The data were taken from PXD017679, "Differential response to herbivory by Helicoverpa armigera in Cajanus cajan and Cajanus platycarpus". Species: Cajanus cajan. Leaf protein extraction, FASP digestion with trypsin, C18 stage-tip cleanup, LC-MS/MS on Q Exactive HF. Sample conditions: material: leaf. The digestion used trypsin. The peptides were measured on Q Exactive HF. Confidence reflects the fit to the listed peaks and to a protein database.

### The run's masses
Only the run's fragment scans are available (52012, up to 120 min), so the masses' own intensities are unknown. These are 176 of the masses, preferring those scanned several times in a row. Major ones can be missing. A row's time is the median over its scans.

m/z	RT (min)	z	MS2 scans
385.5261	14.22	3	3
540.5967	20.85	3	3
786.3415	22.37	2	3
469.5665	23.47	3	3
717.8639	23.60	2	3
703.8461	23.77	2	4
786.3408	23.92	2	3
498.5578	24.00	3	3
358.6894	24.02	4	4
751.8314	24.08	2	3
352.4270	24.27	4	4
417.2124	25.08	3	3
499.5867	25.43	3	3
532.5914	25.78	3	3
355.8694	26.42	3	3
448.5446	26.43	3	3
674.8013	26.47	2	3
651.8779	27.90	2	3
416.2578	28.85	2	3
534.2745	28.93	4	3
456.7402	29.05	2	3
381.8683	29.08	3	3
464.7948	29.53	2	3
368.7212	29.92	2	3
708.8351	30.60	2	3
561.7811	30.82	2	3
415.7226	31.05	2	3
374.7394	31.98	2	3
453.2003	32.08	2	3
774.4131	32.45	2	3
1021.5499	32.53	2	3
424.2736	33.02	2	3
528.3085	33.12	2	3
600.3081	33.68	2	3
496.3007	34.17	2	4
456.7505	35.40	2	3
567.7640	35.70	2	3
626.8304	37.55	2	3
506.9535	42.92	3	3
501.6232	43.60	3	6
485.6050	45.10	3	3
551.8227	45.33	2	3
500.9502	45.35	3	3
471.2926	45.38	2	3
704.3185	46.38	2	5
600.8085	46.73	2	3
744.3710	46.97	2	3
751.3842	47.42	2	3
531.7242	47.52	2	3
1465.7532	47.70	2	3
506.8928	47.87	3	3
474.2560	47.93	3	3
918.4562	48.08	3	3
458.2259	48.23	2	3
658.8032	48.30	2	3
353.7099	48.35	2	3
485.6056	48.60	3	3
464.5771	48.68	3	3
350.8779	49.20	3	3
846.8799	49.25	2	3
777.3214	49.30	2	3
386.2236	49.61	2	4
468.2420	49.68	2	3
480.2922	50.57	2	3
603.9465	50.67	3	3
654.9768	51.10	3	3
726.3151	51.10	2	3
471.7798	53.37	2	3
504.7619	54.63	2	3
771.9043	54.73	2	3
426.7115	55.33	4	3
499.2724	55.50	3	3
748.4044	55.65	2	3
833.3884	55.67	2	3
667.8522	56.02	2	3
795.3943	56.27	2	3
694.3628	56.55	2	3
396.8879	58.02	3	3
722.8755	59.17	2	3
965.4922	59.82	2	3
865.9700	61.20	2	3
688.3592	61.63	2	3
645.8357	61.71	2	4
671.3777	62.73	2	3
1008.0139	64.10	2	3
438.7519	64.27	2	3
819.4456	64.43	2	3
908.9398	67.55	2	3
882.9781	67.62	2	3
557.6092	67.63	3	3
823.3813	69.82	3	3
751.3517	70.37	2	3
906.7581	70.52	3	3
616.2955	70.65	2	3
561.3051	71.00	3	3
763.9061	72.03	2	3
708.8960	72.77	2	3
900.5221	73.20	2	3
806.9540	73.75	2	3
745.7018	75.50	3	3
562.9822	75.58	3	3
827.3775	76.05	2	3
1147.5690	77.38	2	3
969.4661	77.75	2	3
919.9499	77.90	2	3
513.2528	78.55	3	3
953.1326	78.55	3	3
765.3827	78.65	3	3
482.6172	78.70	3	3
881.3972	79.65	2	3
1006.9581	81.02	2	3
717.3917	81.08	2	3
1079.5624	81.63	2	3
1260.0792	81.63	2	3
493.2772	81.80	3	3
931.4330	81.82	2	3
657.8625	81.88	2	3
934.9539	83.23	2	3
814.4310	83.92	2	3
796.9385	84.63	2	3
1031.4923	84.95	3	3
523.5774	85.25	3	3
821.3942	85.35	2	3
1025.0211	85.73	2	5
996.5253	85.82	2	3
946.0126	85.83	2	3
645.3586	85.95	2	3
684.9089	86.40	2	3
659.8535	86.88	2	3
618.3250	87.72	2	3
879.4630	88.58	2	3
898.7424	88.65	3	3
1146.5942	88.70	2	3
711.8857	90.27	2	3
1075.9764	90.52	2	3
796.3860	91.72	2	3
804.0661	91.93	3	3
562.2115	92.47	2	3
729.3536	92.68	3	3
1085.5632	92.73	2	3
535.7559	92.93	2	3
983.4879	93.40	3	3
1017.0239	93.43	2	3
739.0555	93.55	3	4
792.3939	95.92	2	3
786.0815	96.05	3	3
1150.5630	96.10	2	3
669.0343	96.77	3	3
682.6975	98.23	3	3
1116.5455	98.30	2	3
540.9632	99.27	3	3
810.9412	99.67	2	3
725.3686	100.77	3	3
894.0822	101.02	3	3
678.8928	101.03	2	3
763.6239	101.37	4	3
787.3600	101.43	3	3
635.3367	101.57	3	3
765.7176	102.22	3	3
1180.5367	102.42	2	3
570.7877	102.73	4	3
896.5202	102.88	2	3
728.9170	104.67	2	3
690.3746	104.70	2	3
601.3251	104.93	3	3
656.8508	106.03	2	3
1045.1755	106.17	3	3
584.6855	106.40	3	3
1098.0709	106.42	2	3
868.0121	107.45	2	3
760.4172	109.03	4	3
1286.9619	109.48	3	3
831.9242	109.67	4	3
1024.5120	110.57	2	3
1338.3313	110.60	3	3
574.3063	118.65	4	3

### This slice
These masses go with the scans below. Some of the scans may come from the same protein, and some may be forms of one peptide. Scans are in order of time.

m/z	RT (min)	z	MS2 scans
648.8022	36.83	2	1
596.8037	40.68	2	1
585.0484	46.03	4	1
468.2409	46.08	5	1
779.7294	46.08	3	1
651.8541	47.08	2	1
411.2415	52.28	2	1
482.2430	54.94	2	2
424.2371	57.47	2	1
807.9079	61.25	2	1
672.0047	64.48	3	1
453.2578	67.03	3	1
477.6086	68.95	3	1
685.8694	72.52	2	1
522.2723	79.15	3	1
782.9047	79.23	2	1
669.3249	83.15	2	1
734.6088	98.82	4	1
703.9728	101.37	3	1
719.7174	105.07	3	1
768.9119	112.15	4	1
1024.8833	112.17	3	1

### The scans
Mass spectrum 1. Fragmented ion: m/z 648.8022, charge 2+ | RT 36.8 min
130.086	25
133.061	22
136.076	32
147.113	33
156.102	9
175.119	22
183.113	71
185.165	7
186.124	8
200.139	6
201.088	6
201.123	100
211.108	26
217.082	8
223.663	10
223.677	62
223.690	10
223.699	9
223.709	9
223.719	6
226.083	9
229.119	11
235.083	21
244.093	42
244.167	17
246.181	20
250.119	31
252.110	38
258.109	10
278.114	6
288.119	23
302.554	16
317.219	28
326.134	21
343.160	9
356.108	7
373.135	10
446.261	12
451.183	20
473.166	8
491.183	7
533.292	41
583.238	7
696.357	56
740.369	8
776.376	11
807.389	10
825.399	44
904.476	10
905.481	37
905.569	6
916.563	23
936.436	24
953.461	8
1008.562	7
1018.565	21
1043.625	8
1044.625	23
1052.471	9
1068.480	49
Marked peaks: 201.12 is a2 | 696.36 is y6 | 1068.48 is y9 | 825.40 is y7 | 244.09 is int(DQ) | 533.29 is y5 | 147.11 is y1 | 136.08 is imm Y | 317.22 is y3 | 211.11 is b2-H2O | 130.09 is y1-NH3 | 936.44 is y8-NH3 | 288.12 is int(SEA) | 326.13 is b3-H2O | 246.18 is y2 | 451.18 is int(YSEA) | 446.26 is y4 | 229.12 is b2 | 373.14 is int(DQE) | 807.39 is y7-H2O | 258.11 is int(QE) | 343.16 is int(VDQ) | 953.46 is y8 | 217.08 is int(SE) | 583.24 is b5-H2O | 201.09 is int(EA)
Suggested sequence: EVDQEYSEAVK (confidence 0.99)
Source protein: acetyl-CoA carboxytransferase (KK1_031246, A0A151RX62)

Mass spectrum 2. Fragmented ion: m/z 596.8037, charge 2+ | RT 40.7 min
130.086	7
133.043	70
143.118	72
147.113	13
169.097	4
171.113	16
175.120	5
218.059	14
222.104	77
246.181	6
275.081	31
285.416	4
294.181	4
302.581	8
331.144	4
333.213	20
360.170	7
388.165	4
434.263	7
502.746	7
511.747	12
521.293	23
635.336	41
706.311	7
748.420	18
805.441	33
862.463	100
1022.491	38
Marked peaks: 862.46 is y9 | 143.12 is a2 | 133.04 is imm C(cam) | 635.34 is y6 | 1022.49 is y10 | 805.44 is y8 | 275.08 is int(C(cam)GG) | 521.29 is y5 | 333.21 is y3 | 748.42 is y7 | 171.11 is b2 | 218.06 is int(C(cam)G) | 147.11 is y1 | 511.75 is y10^2+ | 360.17 is a4 | 434.26 is y4 | 130.09 is y1-NH3 | 502.75 is y10-H2O^2+ | 246.18 is y2 | 331.14 is b3 | 388.17 is b4
Suggested sequence: GLC(cam)GGINSTSVK (confidence 0.99)
Source protein: ATP synthase subunit gamma (KK1_032639, A0A151RTF5)

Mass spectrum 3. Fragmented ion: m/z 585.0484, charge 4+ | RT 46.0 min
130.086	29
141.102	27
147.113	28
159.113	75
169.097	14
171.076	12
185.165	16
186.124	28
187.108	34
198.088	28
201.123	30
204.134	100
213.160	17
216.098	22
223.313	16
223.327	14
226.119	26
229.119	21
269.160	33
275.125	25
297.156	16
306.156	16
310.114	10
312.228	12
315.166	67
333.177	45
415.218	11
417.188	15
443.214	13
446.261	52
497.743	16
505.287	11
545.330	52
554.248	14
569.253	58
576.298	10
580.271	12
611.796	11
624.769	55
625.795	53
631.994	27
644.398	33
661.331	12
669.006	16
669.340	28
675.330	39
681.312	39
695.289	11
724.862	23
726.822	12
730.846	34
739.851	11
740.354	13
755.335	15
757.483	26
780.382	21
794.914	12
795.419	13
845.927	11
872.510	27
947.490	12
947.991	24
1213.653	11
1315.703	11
Marked peaks: 204.13 is y2 | 315.17 is b4 | 545.33 is y5 | 446.26 is y4 | 333.18 is y3 | 187.11 is y2-NH3 | 644.40 is y6 | 130.09 is y1-NH3 | 147.11 is y1 | 186.12 is y2-H2O | 198.09 is b3-H2O | 669.34 is b19^3+ iso1 | 631.99 is y17^3+ | 872.51 is y8 | 757.48 is y7 | 947.99 is y17^2+ iso1 | 216.10 is b3 | 669.01 is b19^3+ | 306.16 is int(PAH) | 297.16 is b4-H2O | 443.21 is int(PAHH) | 795.42 is y14^2+ iso1 | 794.91 is y14^2+ | 580.27 is int(PAHHH) | 312.23 is int(LVV) | 947.49 is y17^2+ | 505.29 is y9^2+ | 1213.65 is y11 | 310.11 is int(GHD)
Suggested sequence: AGSVEPAHHHTFGHDLVVIEGK (confidence 0.99)
Source protein: DNA-damage-repair/toleration protein DRT102 family (KK1_011097, A0A151TXM0)

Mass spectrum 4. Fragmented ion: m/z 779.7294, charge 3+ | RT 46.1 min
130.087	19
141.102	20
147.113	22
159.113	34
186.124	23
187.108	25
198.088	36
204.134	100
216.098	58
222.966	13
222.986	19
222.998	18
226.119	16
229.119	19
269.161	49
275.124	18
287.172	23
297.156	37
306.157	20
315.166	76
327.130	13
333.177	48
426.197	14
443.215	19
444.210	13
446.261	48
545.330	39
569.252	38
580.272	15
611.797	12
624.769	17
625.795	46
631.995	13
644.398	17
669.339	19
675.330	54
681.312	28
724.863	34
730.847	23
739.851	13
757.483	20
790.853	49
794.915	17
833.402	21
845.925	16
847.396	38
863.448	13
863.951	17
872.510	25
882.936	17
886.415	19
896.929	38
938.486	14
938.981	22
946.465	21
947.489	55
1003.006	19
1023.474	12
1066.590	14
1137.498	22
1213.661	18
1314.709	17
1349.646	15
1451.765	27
Same neutral mass as scan 3, at another charge and at about the same time. Shared peaks include scan 3's y4, y5, y6, y7, y8, y11, y14^2+ and y17^2+.
Marked peaks: 204.13 is y2 | 315.17 is b4 | 216.10 is b3 | 947.49 is y17^2+ | 790.85 is b15^2+ | 446.26 is y4 | 333.18 is y3 | 545.33 is y5 | 847.40 is b16^2+ | 896.93 is b17^2+ | 297.16 is b4-H2O | 198.09 is b3-H2O | 1451.77 is y13 | 872.51 is y8 | 187.11 is y2-NH3 | 287.17 is a4 | 186.12 is y2-H2O | 147.11 is y1 | 938.98 is y17-NH3^2+ | 946.47 is b18^2+ | 757.48 is y7 | 306.16 is int(PAH) | 443.22 is int(PAHH) | 886.42 is b9 | 1003.01 is b19^2+ | 130.09 is y1-NH3 | 229.12 is int(VE) | 1213.66 is y11 | 275.12 is int(HH) | 863.95 is y15^2+ iso1 | 644.40 is y6 | 794.92 is y14^2+ | 1314.71 is y12 | 580.27 is int(PAHHH) | 1066.59 is y10 | 426.20 is b5-H2O | 938.49 is y17-H2O^2+ | 863.45 is y15^2+ | 444.21 is b5 | 1023.47 is b10
Suggested sequence: AGSVEPAHHHTFGHDLVVIEGK (confidence 0.99)
Source protein: DNA-damage-repair/toleration protein DRT102 family (KK1_011097, A0A151TXM0)

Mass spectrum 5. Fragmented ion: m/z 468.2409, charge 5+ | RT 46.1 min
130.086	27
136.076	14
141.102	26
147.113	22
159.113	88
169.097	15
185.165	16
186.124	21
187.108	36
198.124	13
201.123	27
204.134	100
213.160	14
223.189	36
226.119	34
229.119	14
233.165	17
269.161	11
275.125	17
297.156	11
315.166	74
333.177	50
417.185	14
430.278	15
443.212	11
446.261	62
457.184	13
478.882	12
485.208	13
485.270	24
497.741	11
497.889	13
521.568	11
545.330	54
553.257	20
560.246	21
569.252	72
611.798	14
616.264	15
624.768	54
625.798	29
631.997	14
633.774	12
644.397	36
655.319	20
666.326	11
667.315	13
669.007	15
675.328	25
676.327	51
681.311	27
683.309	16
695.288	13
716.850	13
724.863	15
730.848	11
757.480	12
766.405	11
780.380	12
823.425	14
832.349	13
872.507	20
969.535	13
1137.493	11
Same neutral mass as scan 4, in a different charge state and at about the same time. Shared peaks include that scan's y1, y2, y3, y4, y5, y6, y7 and y8.
Marked peaks: 204.13 is y2 | 315.17 is b4 | 446.26 is y4 | 545.33 is y5 | 333.18 is y3 | 644.40 is y6 | 187.11 is y2-NH3 | 130.09 is y1-NH3 | 147.11 is y1 | 186.12 is y2-H2O | 872.51 is y8 | 669.01 is b19^3+ | 632.00 is y17^3+ | 457.18 is int(FGHD) | 757.48 is y7 | 443.21 is int(PAHH) | 297.16 is b4-H2O
Suggested sequence: AGSVEPAHHHTFGHDLVVIEGK (confidence 0.90)
Source protein: DNA-damage-repair/toleration protein DRT102 family (KK1_011097, A0A151TXM0)

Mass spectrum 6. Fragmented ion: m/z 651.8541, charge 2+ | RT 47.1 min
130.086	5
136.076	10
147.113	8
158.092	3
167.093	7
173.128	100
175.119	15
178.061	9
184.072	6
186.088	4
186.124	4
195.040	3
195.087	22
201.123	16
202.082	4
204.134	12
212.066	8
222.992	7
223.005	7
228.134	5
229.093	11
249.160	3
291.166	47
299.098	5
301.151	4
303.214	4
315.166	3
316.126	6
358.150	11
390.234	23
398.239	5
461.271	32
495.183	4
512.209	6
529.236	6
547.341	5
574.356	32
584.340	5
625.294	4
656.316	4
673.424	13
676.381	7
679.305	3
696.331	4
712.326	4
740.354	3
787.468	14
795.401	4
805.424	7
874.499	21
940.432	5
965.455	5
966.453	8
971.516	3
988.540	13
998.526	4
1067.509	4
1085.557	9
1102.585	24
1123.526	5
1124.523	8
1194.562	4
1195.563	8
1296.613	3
Marked peaks: 173.13 is a2 | 291.17 is y3 | 461.27 is y5 | 574.36 is y6 | 1102.59 is y11 | 390.23 is y4 | 874.50 is y9 | 201.12 is b2 | 787.47 is y8 | 673.42 is y7 | 988.54 is y10 | 204.13 is y2 | 229.09 is int(NN) | 1085.56 is y11-NH3 | 147.11 is y1 | 184.07 is int(NS-H2O) | 316.13 is int(NNS) | 228.13 is int(IN) | 130.09 is y1-NH3 | 398.24 is int(NVLA) | 186.12 is y2-H2O | 202.08 is int(NS) | 301.15 is int(SNV) | 712.33 is b7-NH3 | 315.17 is b3 | 971.52 is y10-NH3
Suggested sequence: SINNSNVLAVSGK (confidence 0.99)
Source protein: DNA-damage-repair/toleration protein DRT102 family (KK1_011097, A0A151TXM0)
Probably mixed in: GHYLNATAGTC(cam)EEMIKR (3+), giving 175.12 is y1 | 195.09 is b2 | 303.21 is y2 | 358.15 is b3 | 547.34 is y4 | 656.32 is b6 | 676.38 is y5 | 805.42 is y6 | 965.46 is y7 | 1123.53 is y9 | 1194.56 is y10

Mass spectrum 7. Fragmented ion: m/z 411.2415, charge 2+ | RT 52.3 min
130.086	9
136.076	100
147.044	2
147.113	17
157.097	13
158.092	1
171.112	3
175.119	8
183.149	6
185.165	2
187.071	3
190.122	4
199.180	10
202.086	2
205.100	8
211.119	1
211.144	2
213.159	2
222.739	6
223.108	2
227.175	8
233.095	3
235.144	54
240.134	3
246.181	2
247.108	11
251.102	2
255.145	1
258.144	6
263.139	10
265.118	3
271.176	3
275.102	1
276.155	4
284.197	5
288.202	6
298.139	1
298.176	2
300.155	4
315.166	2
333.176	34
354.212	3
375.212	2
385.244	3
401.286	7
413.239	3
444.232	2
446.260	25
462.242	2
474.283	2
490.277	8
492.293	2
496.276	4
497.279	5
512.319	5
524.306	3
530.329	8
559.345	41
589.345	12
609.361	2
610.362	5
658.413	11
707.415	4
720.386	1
Marked peaks: 136.08 is imm Y | 235.14 is a2 | 559.35 is y5 | 333.18 is y3 | 446.26 is y4 | 147.11 is y1 | 658.41 is y6 | 263.14 is b2 | 199.18 is int(LL-CO) | 130.09 is y1-NH3 | 227.18 is int(LL) | 258.14 is y2-H2O | 284.20 is int(LLG) | 276.16 is y2 | 300.16 is int(LGE) | 413.24 is int(LLGE) | 171.11 is int(LG) | 187.07 is int(GE) | 315.17 is y3-H2O | 213.16 is int(VL) | 185.17 is int(VL-CO)
Suggested sequence: YVLLGEK (confidence 0.99)
Source protein: ATP synthase subunit gamma (KK1_032639, A0A151RTF5)

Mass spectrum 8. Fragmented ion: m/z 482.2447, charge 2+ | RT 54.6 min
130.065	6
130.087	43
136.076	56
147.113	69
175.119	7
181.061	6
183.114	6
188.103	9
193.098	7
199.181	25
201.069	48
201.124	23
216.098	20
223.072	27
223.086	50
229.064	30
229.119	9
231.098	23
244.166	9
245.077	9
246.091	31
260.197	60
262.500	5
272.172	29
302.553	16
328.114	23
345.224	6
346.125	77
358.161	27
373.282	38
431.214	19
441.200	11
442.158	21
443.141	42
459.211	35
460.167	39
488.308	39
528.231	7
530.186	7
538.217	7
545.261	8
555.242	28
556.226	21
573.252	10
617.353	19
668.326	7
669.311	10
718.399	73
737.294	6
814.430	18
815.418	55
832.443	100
Marked peaks: 832.44 is y7 | 346.13 is int(TED) | 718.40 is y6 | 147.11 is y1 | 260.20 is y2 | 815.42 is y7-NH3 | 130.09 is y1-NH3 | 460.17 is int(NTED) | 488.31 is y4 | 373.28 is y3 | 459.21 is int(TEDL) | 246.09 is b2 | 229.06 is b2-NH3 | 358.16 is int(EDL) | 201.12 is int(DL-CO) | 231.10 is int(TE) | 328.11 is int(TED-H2O) | 216.10 is int(NT) | 617.35 is y5 | 814.43 is y7-H2O | 229.12 is int(DL) | 245.08 is int(ED) | 188.10 is int(NT-CO)
Suggested sequence: MNTEDLLK (confidence 0.99)
Source protein: acetyl-CoA carboxytransferase (KK1_031246, A0A151RX62)

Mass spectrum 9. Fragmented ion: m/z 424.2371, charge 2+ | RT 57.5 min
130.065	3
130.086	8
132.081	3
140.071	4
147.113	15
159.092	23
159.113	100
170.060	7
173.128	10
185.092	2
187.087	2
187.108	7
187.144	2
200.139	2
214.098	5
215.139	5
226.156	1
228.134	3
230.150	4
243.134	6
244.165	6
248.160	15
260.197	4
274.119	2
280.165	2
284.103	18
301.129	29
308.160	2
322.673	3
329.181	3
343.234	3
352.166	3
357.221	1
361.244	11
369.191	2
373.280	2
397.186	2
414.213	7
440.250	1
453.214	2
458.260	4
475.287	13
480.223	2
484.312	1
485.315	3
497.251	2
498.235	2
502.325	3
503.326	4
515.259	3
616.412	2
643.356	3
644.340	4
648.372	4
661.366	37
Marked peaks: 159.11 is a2 | 661.37 is y5 | 301.13 is int(WN) | 159.09 is imm W | 147.11 is y1 | 248.16 is y2 | 475.29 is y4 | 361.24 is y3 | 130.09 is y1-NH3 | 187.11 is b2 | 414.21 is int(WNL) | 215.14 is int(LT) | 458.26 is y4-NH3 | 644.34 is y5-NH3 | 230.15 is y2-H2O | 228.13 is int(NL) | 322.67 is y5-NH3^2+ | 515.26 is int(WNLT) | 343.23 is y3-H2O | 643.36 is y5-H2O | 329.18 is int(NLT) | 187.14 is int(LT-CO) | 200.14 is int(NL-CO)
Suggested sequence: SVWNLTK (confidence 0.95)
Source protein: DNA-damage-repair/toleration protein DRT102 family (KK1_011097, A0A151TXM0)

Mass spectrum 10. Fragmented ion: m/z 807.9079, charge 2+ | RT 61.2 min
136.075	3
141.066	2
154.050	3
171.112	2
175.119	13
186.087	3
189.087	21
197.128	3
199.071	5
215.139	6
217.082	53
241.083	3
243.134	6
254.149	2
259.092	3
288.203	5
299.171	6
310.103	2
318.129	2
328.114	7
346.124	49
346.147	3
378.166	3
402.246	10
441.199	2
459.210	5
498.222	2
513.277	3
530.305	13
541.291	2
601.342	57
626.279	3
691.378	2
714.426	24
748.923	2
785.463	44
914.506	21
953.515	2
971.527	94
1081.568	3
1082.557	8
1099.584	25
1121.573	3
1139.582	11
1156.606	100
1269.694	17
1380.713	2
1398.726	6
Marked peaks: 1156.61 is y11 | 971.53 is y9 | 601.34 is y5 | 217.08 is b2 | 346.12 is b3 | 785.46 is y7 | 1099.58 is y10 | 714.43 is y6 | 189.09 is a2 | 914.51 is y8 | 1269.69 is y12 | 530.31 is y4 | 175.12 is y1 | 1139.58 is y11-NH3 | 402.25 is y3 | 1082.56 is y10-NH3 | 328.11 is b3-H2O | 1398.73 is y13 | 299.17 is int(LGQ) | 243.13 is int(EL) | 215.14 is int(EL-CO) | 288.20 is y2 | 199.07 is b2-H2O | 459.21 is b4 | 259.09 is int(EE) | 186.09 is int(GQ) | 513.28 is y4-NH3 | 1081.57 is y10-H2O | 626.28 is b6-H2O | 241.08 is int(EE-H2O) | 171.11 is int(LG) | 441.20 is b4-H2O | 498.22 is b5-H2O | 1380.71 is y13-H2O | 953.52 is y9-H2O | 541.29 is y10-H2O^2+ | 318.13 is a3
Suggested sequence: SEELGQGEAIAQNLR (confidence 0.99)
Source protein: acetyl-CoA carboxytransferase (KK1_031246, A0A151RX62)

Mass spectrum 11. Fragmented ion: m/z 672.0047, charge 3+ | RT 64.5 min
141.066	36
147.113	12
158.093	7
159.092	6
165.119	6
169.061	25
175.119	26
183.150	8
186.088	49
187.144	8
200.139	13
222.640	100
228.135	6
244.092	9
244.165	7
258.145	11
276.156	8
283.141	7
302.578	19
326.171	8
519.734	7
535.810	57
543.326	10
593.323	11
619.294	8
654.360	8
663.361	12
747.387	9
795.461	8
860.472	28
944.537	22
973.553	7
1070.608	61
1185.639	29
Marked peaks: 1070.61 is y9 | 535.81 is y9^2+ | 186.09 is b2 | 1185.64 is y10 | 860.47 is y7 | 169.06 is b2-NH3 | 147.11 is y1 | 593.32 is y10^2+ | 258.15 is y2-H2O | 747.39 is y6 | 244.09 is int(NE) | 619.29 is y5 | 276.16 is y2 | 326.17 is int(IDP) | 973.55 is y8 | 158.09 is a2
Suggested sequence: ANADNETIDPLLKDEVEK (confidence 0.99)
Source protein: acetyl-CoA carboxytransferase (KK1_031246, A0A151RX62)

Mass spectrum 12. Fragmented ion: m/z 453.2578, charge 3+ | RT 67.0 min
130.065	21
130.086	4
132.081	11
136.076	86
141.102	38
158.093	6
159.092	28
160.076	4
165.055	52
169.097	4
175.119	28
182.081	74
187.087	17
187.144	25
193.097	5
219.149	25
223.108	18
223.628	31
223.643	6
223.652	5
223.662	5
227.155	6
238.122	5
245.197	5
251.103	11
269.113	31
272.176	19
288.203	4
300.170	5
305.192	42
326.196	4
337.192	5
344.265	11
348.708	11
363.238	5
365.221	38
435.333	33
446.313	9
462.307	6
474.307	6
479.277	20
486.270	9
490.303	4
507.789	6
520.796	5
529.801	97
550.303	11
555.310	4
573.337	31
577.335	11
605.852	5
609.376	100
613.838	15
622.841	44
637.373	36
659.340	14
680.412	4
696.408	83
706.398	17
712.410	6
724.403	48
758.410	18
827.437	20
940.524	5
Marked peaks: 529.80 is y9^2+ | 622.84 is y10^2+ | 365.22 is y6^2+ | 573.34 is y5 | 175.12 is y1 | 159.09 is imm W | 827.44 is y7-NH3 | 479.28 is y8^2+ | 272.18 is a2 | 613.84 is y10-H2O^2+ | 486.27 is int(TLDR) | 158.09 is y1-NH3 | 712.41 is y6-NH3 | 520.80 is y9-H2O^2+ | 300.17 is b2 | 940.52 is y8-NH3 | 288.20 is y2
Suggested sequence: LWTLDRPTSLR (confidence 0.99)
Source protein: Peroxin-7 (KK1_027860, A0A151S6E4)

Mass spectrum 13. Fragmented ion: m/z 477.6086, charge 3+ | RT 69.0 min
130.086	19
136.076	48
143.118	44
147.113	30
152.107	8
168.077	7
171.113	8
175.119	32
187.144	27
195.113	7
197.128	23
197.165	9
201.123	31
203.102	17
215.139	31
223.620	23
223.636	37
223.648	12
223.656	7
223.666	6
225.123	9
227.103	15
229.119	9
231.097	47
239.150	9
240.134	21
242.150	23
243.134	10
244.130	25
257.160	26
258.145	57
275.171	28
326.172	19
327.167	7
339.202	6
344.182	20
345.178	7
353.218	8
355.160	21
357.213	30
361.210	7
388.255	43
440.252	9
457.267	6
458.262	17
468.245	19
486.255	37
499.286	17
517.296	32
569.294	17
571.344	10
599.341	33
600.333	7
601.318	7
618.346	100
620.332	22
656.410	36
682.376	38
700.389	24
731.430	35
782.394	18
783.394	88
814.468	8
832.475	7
Marked peaks: 618.35 is y5 | 258.15 is y2-NH3 | 231.10 is int(TE) | 388.26 is y3 | 682.38 is b6-H2O | 486.26 is b4 | 731.43 is y6 | 599.34 is b5 | 517.30 is y4 | 201.12 is int(DI-CO) | 215.14 is int(LT) | 147.11 is y1 | 357.21 is b3 | 275.17 is y2 | 187.14 is int(LT-CO) | 257.16 is y2-H2O | 244.13 is b2 | 700.39 is b6 | 242.15 is int(LQ) | 197.13 is int(LT-H2O) | 344.18 is int(ELT) | 130.09 is y1-NH3 | 326.17 is int(ELT-H2O) | 468.25 is b4-H2O | 203.10 is int(TE-CO) | 458.26 is a4 | 499.29 is y4-H2O | 227.10 is b2-NH3 | 571.34 is a5 | 243.13 is int(IE) | 229.12 is int(DI) | 225.12 is int(IE-H2O) | 814.47 is y7-H2O | 601.32 is y5-NH3 | 832.48 is y7 | 600.33 is y5-H2O | 457.27 is int(IELT) | 339.20 is b3-H2O
Suggested sequence: KDIELTLTELQK (confidence 0.99)
Source protein: ATP synthase subunit gamma (KK1_032639, A0A151RTF5)

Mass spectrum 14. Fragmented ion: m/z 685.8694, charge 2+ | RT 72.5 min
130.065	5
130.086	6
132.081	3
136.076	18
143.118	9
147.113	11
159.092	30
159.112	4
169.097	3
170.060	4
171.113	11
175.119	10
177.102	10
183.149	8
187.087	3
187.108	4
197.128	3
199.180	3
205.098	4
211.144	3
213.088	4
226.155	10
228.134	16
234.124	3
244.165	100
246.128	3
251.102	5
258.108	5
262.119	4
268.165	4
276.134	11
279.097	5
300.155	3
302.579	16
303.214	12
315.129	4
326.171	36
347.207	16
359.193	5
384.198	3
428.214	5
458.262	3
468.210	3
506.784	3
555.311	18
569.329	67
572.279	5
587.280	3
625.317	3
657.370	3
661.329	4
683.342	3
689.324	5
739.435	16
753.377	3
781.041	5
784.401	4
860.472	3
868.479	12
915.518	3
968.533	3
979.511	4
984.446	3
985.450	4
Marked peaks: 244.17 is y2 | 569.33 is y5 | 326.17 is int(PID) | 739.44 is y7 | 228.13 is b3 | 868.48 is y8 | 147.11 is y1 | 276.13 is int(FQ) | 171.11 is b2 | 226.16 is y2-H2O | 177.10 is int(GF-CO) | 143.12 is a2 | 183.15 is int(IP-CO) | 130.09 is y1-NH3 | 359.19 is y3 | 428.21 is int(QEGI) | 258.11 is int(QE) | 689.32 is b7 | 661.33 is a7 | 262.12 is int(GGF) | 205.10 is int(GF) | 979.51 is y9-NH3 | 268.17 is int(GIP) | 784.40 is b8-H2O | 315.13 is int(QEG) | 213.09 is int(DP) | 211.14 is int(IP) | 300.16 is int(EGI)
Suggested sequence: IGGFQEGIPIDPK (confidence 0.99)
Source protein: acetyl-CoA carboxytransferase (KK1_031246, A0A151RX62)

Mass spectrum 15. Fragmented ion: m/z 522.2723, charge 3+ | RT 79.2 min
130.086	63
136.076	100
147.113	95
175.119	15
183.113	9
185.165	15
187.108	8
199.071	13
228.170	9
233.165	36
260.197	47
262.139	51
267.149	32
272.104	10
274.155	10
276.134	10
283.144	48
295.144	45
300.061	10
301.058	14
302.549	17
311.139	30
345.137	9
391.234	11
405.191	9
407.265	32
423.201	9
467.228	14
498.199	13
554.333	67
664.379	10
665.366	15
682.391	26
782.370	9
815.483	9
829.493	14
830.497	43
Marked peaks: 136.08 is imm Y | 147.11 is y1 | 554.33 is y4 | 130.09 is y1-NH3 | 283.14 is int(YF-CO) | 260.20 is y2 | 295.14 is int(FF) | 267.15 is int(FF-CO) | 407.27 is y3 | 311.14 is int(YF) | 682.39 is y5 | 665.37 is y5-NH3 | 391.23 is b3 | 276.13 is int(QF) | 423.20 is int(QFF) | 228.17 is b2 | 345.14 is int(DTQ) | 782.37 is b6
Suggested sequence: VKYFEDTQFFIK (confidence 0.99)
Source protein: DNA-damage-repair/toleration protein DRT102 family (KK1_011097, A0A151TXM0)

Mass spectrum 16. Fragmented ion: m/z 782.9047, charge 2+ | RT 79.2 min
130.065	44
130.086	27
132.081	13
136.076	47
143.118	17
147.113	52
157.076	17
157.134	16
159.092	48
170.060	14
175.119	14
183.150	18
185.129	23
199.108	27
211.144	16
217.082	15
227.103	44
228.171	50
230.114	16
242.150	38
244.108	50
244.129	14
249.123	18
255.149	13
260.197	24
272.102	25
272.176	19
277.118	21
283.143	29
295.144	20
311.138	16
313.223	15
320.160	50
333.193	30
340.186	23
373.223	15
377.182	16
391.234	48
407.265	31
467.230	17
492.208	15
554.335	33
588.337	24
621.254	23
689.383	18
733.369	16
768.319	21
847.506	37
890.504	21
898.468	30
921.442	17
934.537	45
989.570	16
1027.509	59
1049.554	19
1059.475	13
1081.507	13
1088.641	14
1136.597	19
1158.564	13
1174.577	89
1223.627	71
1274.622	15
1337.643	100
The same neutral mass as scan 15, in a different charge state and at about the same time. The peaks in common include that scan's b2, b3, y1, y2, y3 and y4.
Marked peaks: 1337.64 is y10 | 1174.58 is y9 | 1027.51 is y8 | 147.11 is y1 | 228.17 is b2 | 391.23 is b3 | 136.08 is imm Y | 554.34 is y4 | 407.27 is y3 | 898.47 is y7 | 130.09 is y1-NH3 | 260.20 is y2 | 377.18 is int(TQF) | 733.37 is y11^2+ | 211.14 is b2-NH3 | 492.21 is int(DTQF) | 373.22 is b3-H2O
Suggested sequence: VKYFEDTQFFIK (confidence 0.99)
Source protein: DNA-damage-repair/toleration protein DRT102 family (KK1_011097, A0A151TXM0)

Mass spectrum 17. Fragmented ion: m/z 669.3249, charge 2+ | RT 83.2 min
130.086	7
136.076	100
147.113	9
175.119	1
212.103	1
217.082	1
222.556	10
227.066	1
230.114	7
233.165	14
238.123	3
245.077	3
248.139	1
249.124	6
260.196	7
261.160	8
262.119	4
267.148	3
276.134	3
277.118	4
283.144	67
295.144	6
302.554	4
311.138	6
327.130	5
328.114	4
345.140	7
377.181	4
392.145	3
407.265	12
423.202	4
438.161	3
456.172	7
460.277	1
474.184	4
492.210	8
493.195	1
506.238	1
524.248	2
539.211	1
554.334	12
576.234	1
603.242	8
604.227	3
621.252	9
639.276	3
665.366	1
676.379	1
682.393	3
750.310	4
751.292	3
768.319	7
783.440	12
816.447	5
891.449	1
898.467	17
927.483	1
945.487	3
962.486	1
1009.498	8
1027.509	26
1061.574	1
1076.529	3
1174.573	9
Relative to scan 16, this peptide measures about 227.16 Da lighter. Shared peaks include scan 16's y1, y2, y3, y4, y7, y8 and y9.
Marked peaks: 136.08 is imm Y | 283.14 is a2 | 1027.51 is y8 | 898.47 is y7 | 233.17 is int(FI-CO) | 407.27 is y3 | 783.44 is y6 | 554.33 is y4 | 147.11 is y1 | 1174.57 is y9 | 261.16 is int(FI) | 1009.50 is y8-H2O | 492.21 is int(DTQF) | 260.20 is y2 | 230.11 is int(TQ) | 130.09 is y1-NH3 | 345.14 is int(DTQ) | 311.14 is b2 | 295.14 is int(FF) | 249.12 is int(FE-CO) | 327.13 is int(DTQ-H2O) | 277.12 is int(FE) | 377.18 is int(TQF) | 474.18 is int(EDTQ) | 423.20 is int(QFF) | 392.15 is int(FED) | 276.13 is int(QF) | 267.15 is int(FF-CO) | 245.08 is int(ED) | 682.39 is y5 | 524.25 is int(TQFF) | 665.37 is y5-NH3 | 217.08 is int(DT) | 227.07 is int(ED-H2O) | 248.14 is int(QF-CO) | 212.10 is int(TQ-H2O) | 493.20 is int(FEDT)
Suggested sequence: YFEDTQFFIK (confidence 0.99)
Source protein: DNA-damage-repair/toleration protein DRT102 family (KK1_011097, A0A151TXM0)

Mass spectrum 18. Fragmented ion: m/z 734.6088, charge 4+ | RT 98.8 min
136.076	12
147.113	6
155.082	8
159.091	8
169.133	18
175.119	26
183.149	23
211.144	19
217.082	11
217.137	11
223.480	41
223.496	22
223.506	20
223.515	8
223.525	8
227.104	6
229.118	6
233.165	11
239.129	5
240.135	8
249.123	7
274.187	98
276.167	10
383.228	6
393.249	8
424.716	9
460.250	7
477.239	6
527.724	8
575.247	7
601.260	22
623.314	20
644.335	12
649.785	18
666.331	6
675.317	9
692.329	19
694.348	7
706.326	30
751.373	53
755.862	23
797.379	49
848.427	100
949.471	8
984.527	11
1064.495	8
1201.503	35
Marked peaks: 848.43 is y8 | 274.19 is y2 | 751.37 is y7 | 797.38 is b14-H2O^2+ | 1201.50 is b10 | 706.33 is b12^2+ | 175.12 is y1 | 755.86 is b13^2+ | 183.15 is int(PI-CO) | 601.26 is b10^2+ | 623.31 is y5 | 211.14 is int(PI) | 649.79 is b11^2+ | 136.08 is imm Y | 217.14 is a2 | 217.08 is int(DT) | 424.72 is y8^2+ | 1064.50 is y10 | 949.47 is y9 | 155.08 is int(PG) | 527.72 is b9^2+ | 249.12 is int(TF) | 694.35 is y6 | 460.25 is y4 | 575.25 is int(PGAYAD) | 229.12 is int(ID)
Suggested sequence: LMEYADHHGFPIVTFIDTPGAYADVR (confidence 0.99)
Source protein: acetyl-CoA carboxytransferase (KK1_031246, A0A151RX62)

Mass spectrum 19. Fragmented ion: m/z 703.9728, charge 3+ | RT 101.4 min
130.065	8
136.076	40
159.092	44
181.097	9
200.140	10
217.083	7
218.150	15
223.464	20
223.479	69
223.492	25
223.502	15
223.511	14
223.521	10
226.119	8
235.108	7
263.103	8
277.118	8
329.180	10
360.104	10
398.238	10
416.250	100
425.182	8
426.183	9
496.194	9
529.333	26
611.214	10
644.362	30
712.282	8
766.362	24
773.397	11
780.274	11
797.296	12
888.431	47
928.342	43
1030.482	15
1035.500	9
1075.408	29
Marked peaks: 416.25 is y4 | 888.43 is y8 | 159.09 is imm W | 928.34 is b7 | 644.36 is y6 | 1075.41 is b8 | 529.33 is y5 | 218.15 is y2 | 797.30 is b6 | 773.40 is y7 | 398.24 is y4-H2O | 360.10 is int(DED) | 200.14 is y2-H2O | 1035.50 is y9 | 496.19 is b4 | 426.18 is int(MFF) | 263.10 is int(FD) | 235.11 is int(FD-CO)
Suggested sequence: WDGHWDMFFDEDLPTAK (confidence 0.99)
Source protein: DNA-damage-repair/toleration protein DRT102 family (KK1_011097, A0A151TXM0)

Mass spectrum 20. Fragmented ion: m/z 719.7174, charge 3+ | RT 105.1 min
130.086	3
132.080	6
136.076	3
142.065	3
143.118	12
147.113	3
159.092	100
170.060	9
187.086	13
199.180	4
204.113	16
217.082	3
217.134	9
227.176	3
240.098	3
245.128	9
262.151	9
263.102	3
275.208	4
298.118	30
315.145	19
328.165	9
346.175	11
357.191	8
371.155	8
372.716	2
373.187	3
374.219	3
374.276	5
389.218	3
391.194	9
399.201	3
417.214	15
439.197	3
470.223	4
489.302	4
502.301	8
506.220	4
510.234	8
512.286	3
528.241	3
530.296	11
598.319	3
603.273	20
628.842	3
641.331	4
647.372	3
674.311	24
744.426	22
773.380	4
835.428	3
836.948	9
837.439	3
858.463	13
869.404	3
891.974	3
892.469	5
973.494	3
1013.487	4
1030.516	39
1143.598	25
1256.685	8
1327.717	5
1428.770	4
Marked peaks: 159.09 is imm W | 1030.52 is y10 | 1143.60 is y11 | 744.43 is y7 | 315.15 is int(WQ) | 417.21 is int(PFTA) | 858.46 is y8 | 143.12 is a2 | 346.18 is int(PFT) | 530.30 is int(PFTAL) | 245.13 is int(PF) | 836.95 is y16^2+ | 217.13 is int(PF-CO) | 328.17 is int(PFT-H2O) | 357.19 is b3 | 371.16 is int(PSAD) | 1256.69 is y12 | 374.28 is y3 | 892.47 is y17-NH3^2+ | 1327.72 is y13 | 1428.77 is y14 | 470.22 is int(PSADV) | 275.21 is y2 | 1013.49 is y10-NH3 | 199.18 is int(LL-CO) | 489.30 is y4 | 647.37 is y6 | 598.32 is int(PSADVK) | 891.97 is y17-H2O^2+ | 227.18 is int(LL) | 147.11 is y1 | 628.84 is y12^2+ | 130.09 is y1-NH3 | 373.19 is int(QPF) | 973.49 is y9 | 372.72 is y7^2+
Suggested sequence: GLWQPFTALLGDNPSADVKK (confidence 0.99)
Source protein: ATP synthase subunit gamma (KK1_032639, A0A151RTF5)

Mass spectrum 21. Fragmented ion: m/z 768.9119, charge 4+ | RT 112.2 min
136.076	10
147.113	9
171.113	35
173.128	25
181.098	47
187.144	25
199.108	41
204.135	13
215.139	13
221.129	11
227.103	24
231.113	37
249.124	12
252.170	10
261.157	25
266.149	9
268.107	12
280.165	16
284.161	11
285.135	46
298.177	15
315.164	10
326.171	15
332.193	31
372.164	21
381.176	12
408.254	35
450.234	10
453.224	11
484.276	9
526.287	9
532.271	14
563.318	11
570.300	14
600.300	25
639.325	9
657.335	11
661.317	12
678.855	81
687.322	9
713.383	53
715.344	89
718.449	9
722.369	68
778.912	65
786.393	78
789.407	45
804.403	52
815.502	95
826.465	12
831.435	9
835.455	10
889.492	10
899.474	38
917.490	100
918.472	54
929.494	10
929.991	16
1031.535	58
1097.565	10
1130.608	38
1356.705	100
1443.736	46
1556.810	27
Marked peaks: 1356.71 is y13 | 917.49 is b8 | 678.86 is y13^2+ | 786.39 is b7-H2O | 722.37 is y14^2+ | 778.91 is y15^2+ | 1031.54 is y10 | 804.40 is b7 | 181.10 is int(PT-H2O) | 285.14 is b2 | 1443.74 is y14 | 789.41 is y8 | 199.11 is int(PT) | 1130.61 is y11 | 899.47 is b8-H2O | 171.11 is int(PT-CO) | 332.19 is y4 | 1556.81 is y15 | 187.14 is int(TI-CO) | 261.16 is y3 | 227.10 is int(PE) | 372.16 is b3 | 280.17 is int(PTV-H2O) | 929.99 is y18^2+ iso1 | 326.17 is int(PEV) | 298.18 is int(PTV) | 532.27 is y6 | 570.30 is b5 | 204.14 is y2 | 215.14 is int(TI) | 661.32 is y7 | 657.34 is b6 | 453.22 is b4-H2O | 1097.57 is b10-H2O | 889.49 is a8 | 450.23 is b8-H2O^2+ | 835.46 is y16^2+ | 929.49 is y18^2+ | 315.16 is y4-NH3 | 147.11 is y1 | 639.33 is b6-H2O
Suggested sequence: FHSVVSFLPTVSTILSPEVIEKEAEAGGK as its M+1 isotope (confidence 0.99)
Source protein: ATP synthase subunit gamma (KK1_032639, A0A151RTF5)

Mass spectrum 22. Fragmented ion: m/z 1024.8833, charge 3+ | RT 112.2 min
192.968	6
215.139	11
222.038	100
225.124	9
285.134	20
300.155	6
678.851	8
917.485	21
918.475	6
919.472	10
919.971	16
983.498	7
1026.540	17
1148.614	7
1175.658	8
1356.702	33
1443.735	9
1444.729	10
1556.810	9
Marked peaks: 1356.70 is y13 | 917.49 is b8 | 285.13 is b2 | 1444.73 is y14 iso1 | 1443.74 is y14 | 1556.81 is y15 | 678.85 is y13^2+
Suggested sequence: FHSVVSFLPTVSTILSPEVIEKEAEAGGK as its M+1 isotope (confidence 0.60)
Source protein: ATP synthase subunit gamma (KK1_032639, A0A151RTF5), if the peptide is right

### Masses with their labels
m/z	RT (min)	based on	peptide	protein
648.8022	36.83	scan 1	EVDQEYSEAVK	acetyl-CoA carboxytransferase (A0A151RX62)
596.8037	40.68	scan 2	GLC(cam)GGINSTSVK	ATP synthase subunit gamma (A0A151RTF5)
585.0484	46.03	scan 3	AGSVEPAHHHTFGHDLVVIEGK	DNA-damage-repair/toleration protein DRT102 family (A0A151TXM0)
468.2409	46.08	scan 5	AGSVEPAHHHTFGHDLVVIEGK	DNA-damage-repair/toleration protein DRT102 family (A0A151TXM0)
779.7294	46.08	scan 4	AGSVEPAHHHTFGHDLVVIEGK	DNA-damage-repair/toleration protein DRT102 family (A0A151TXM0)
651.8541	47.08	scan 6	SINNSNVLAVSGK	DNA-damage-repair/toleration protein DRT102 family (A0A151TXM0)
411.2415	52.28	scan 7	YVLLGEK	ATP synthase subunit gamma (A0A151RTF5)
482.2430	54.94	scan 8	MNTEDLLK	acetyl-CoA carboxytransferase (A0A151RX62)
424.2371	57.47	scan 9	SVWNLTK	DNA-damage-repair/toleration protein DRT102 family (A0A151TXM0)
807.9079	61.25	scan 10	SEELGQGEAIAQNLR	acetyl-CoA carboxytransferase (A0A151RX62)
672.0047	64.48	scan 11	ANADNETIDPLLKDEVEK	acetyl-CoA carboxytransferase (A0A151RX62)
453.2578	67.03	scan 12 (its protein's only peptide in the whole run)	LWTLDRPTSLR	Peroxin-7 (A0A151S6E4) (rests on one peptide)
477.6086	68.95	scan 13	KDIELTLTELQK	ATP synthase subunit gamma (A0A151RTF5)
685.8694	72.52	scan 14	IGGFQEGIPIDPK	acetyl-CoA carboxytransferase (A0A151RX62)
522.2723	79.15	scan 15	VKYFEDTQFFIK	DNA-damage-repair/toleration protein DRT102 family (A0A151TXM0)
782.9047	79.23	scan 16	VKYFEDTQFFIK	DNA-damage-repair/toleration protein DRT102 family (A0A151TXM0)
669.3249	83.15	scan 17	YFEDTQFFIK	DNA-damage-repair/toleration protein DRT102 family (A0A151TXM0)
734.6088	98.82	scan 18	LMEYADHHGFPIVTFIDTPGAYADVR	acetyl-CoA carboxytransferase (A0A151RX62)
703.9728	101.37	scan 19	WDGHWDMFFDEDLPTAK	DNA-damage-repair/toleration protein DRT102 family (A0A151TXM0)
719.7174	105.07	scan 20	GLWQPFTALLGDNPSADVKK	ATP synthase subunit gamma (A0A151RTF5)
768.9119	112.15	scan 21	FHSVVSFLPTVSTILSPEVIEKEAEAGGK as its M+1 isotope	ATP synthase subunit gamma (A0A151RTF5)
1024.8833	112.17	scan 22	FHSVVSFLPTVSTILSPEVIEKEAEAGGK as its M+1 isotope (uncertain)	ATP synthase subunit gamma (A0A151RTF5), if the peptide is right

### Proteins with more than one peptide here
- Scans 1, 8, 10, 11, 14 and 18: 6 peptides of acetyl-CoA carboxytransferase (KK1_031246, A0A151RX62). These scans cover residues 179-219, 333-340, 349-361, 416-426 and 444-461 of its 735 residues.
- Scans 2, 7, 13, 20 and 21: 5 peptides of ATP synthase subunit gamma (KK1_032639, A0A151RTF5). These scans cover residues 41-60, 71-82, 100-106, 117-128 and 159-187 of its 279 residues. Scan 22 may belong here too.
- Scans 3, 4, 5, 6, 9, 15, 16, 17 and 19: 6 peptides of DNA-damage-repair/toleration protein DRT102 family (KK1_011097, A0A151TXM0). These scans cover residues 106-118, 214-235, 237-243 and 265-293 of its 303 residues.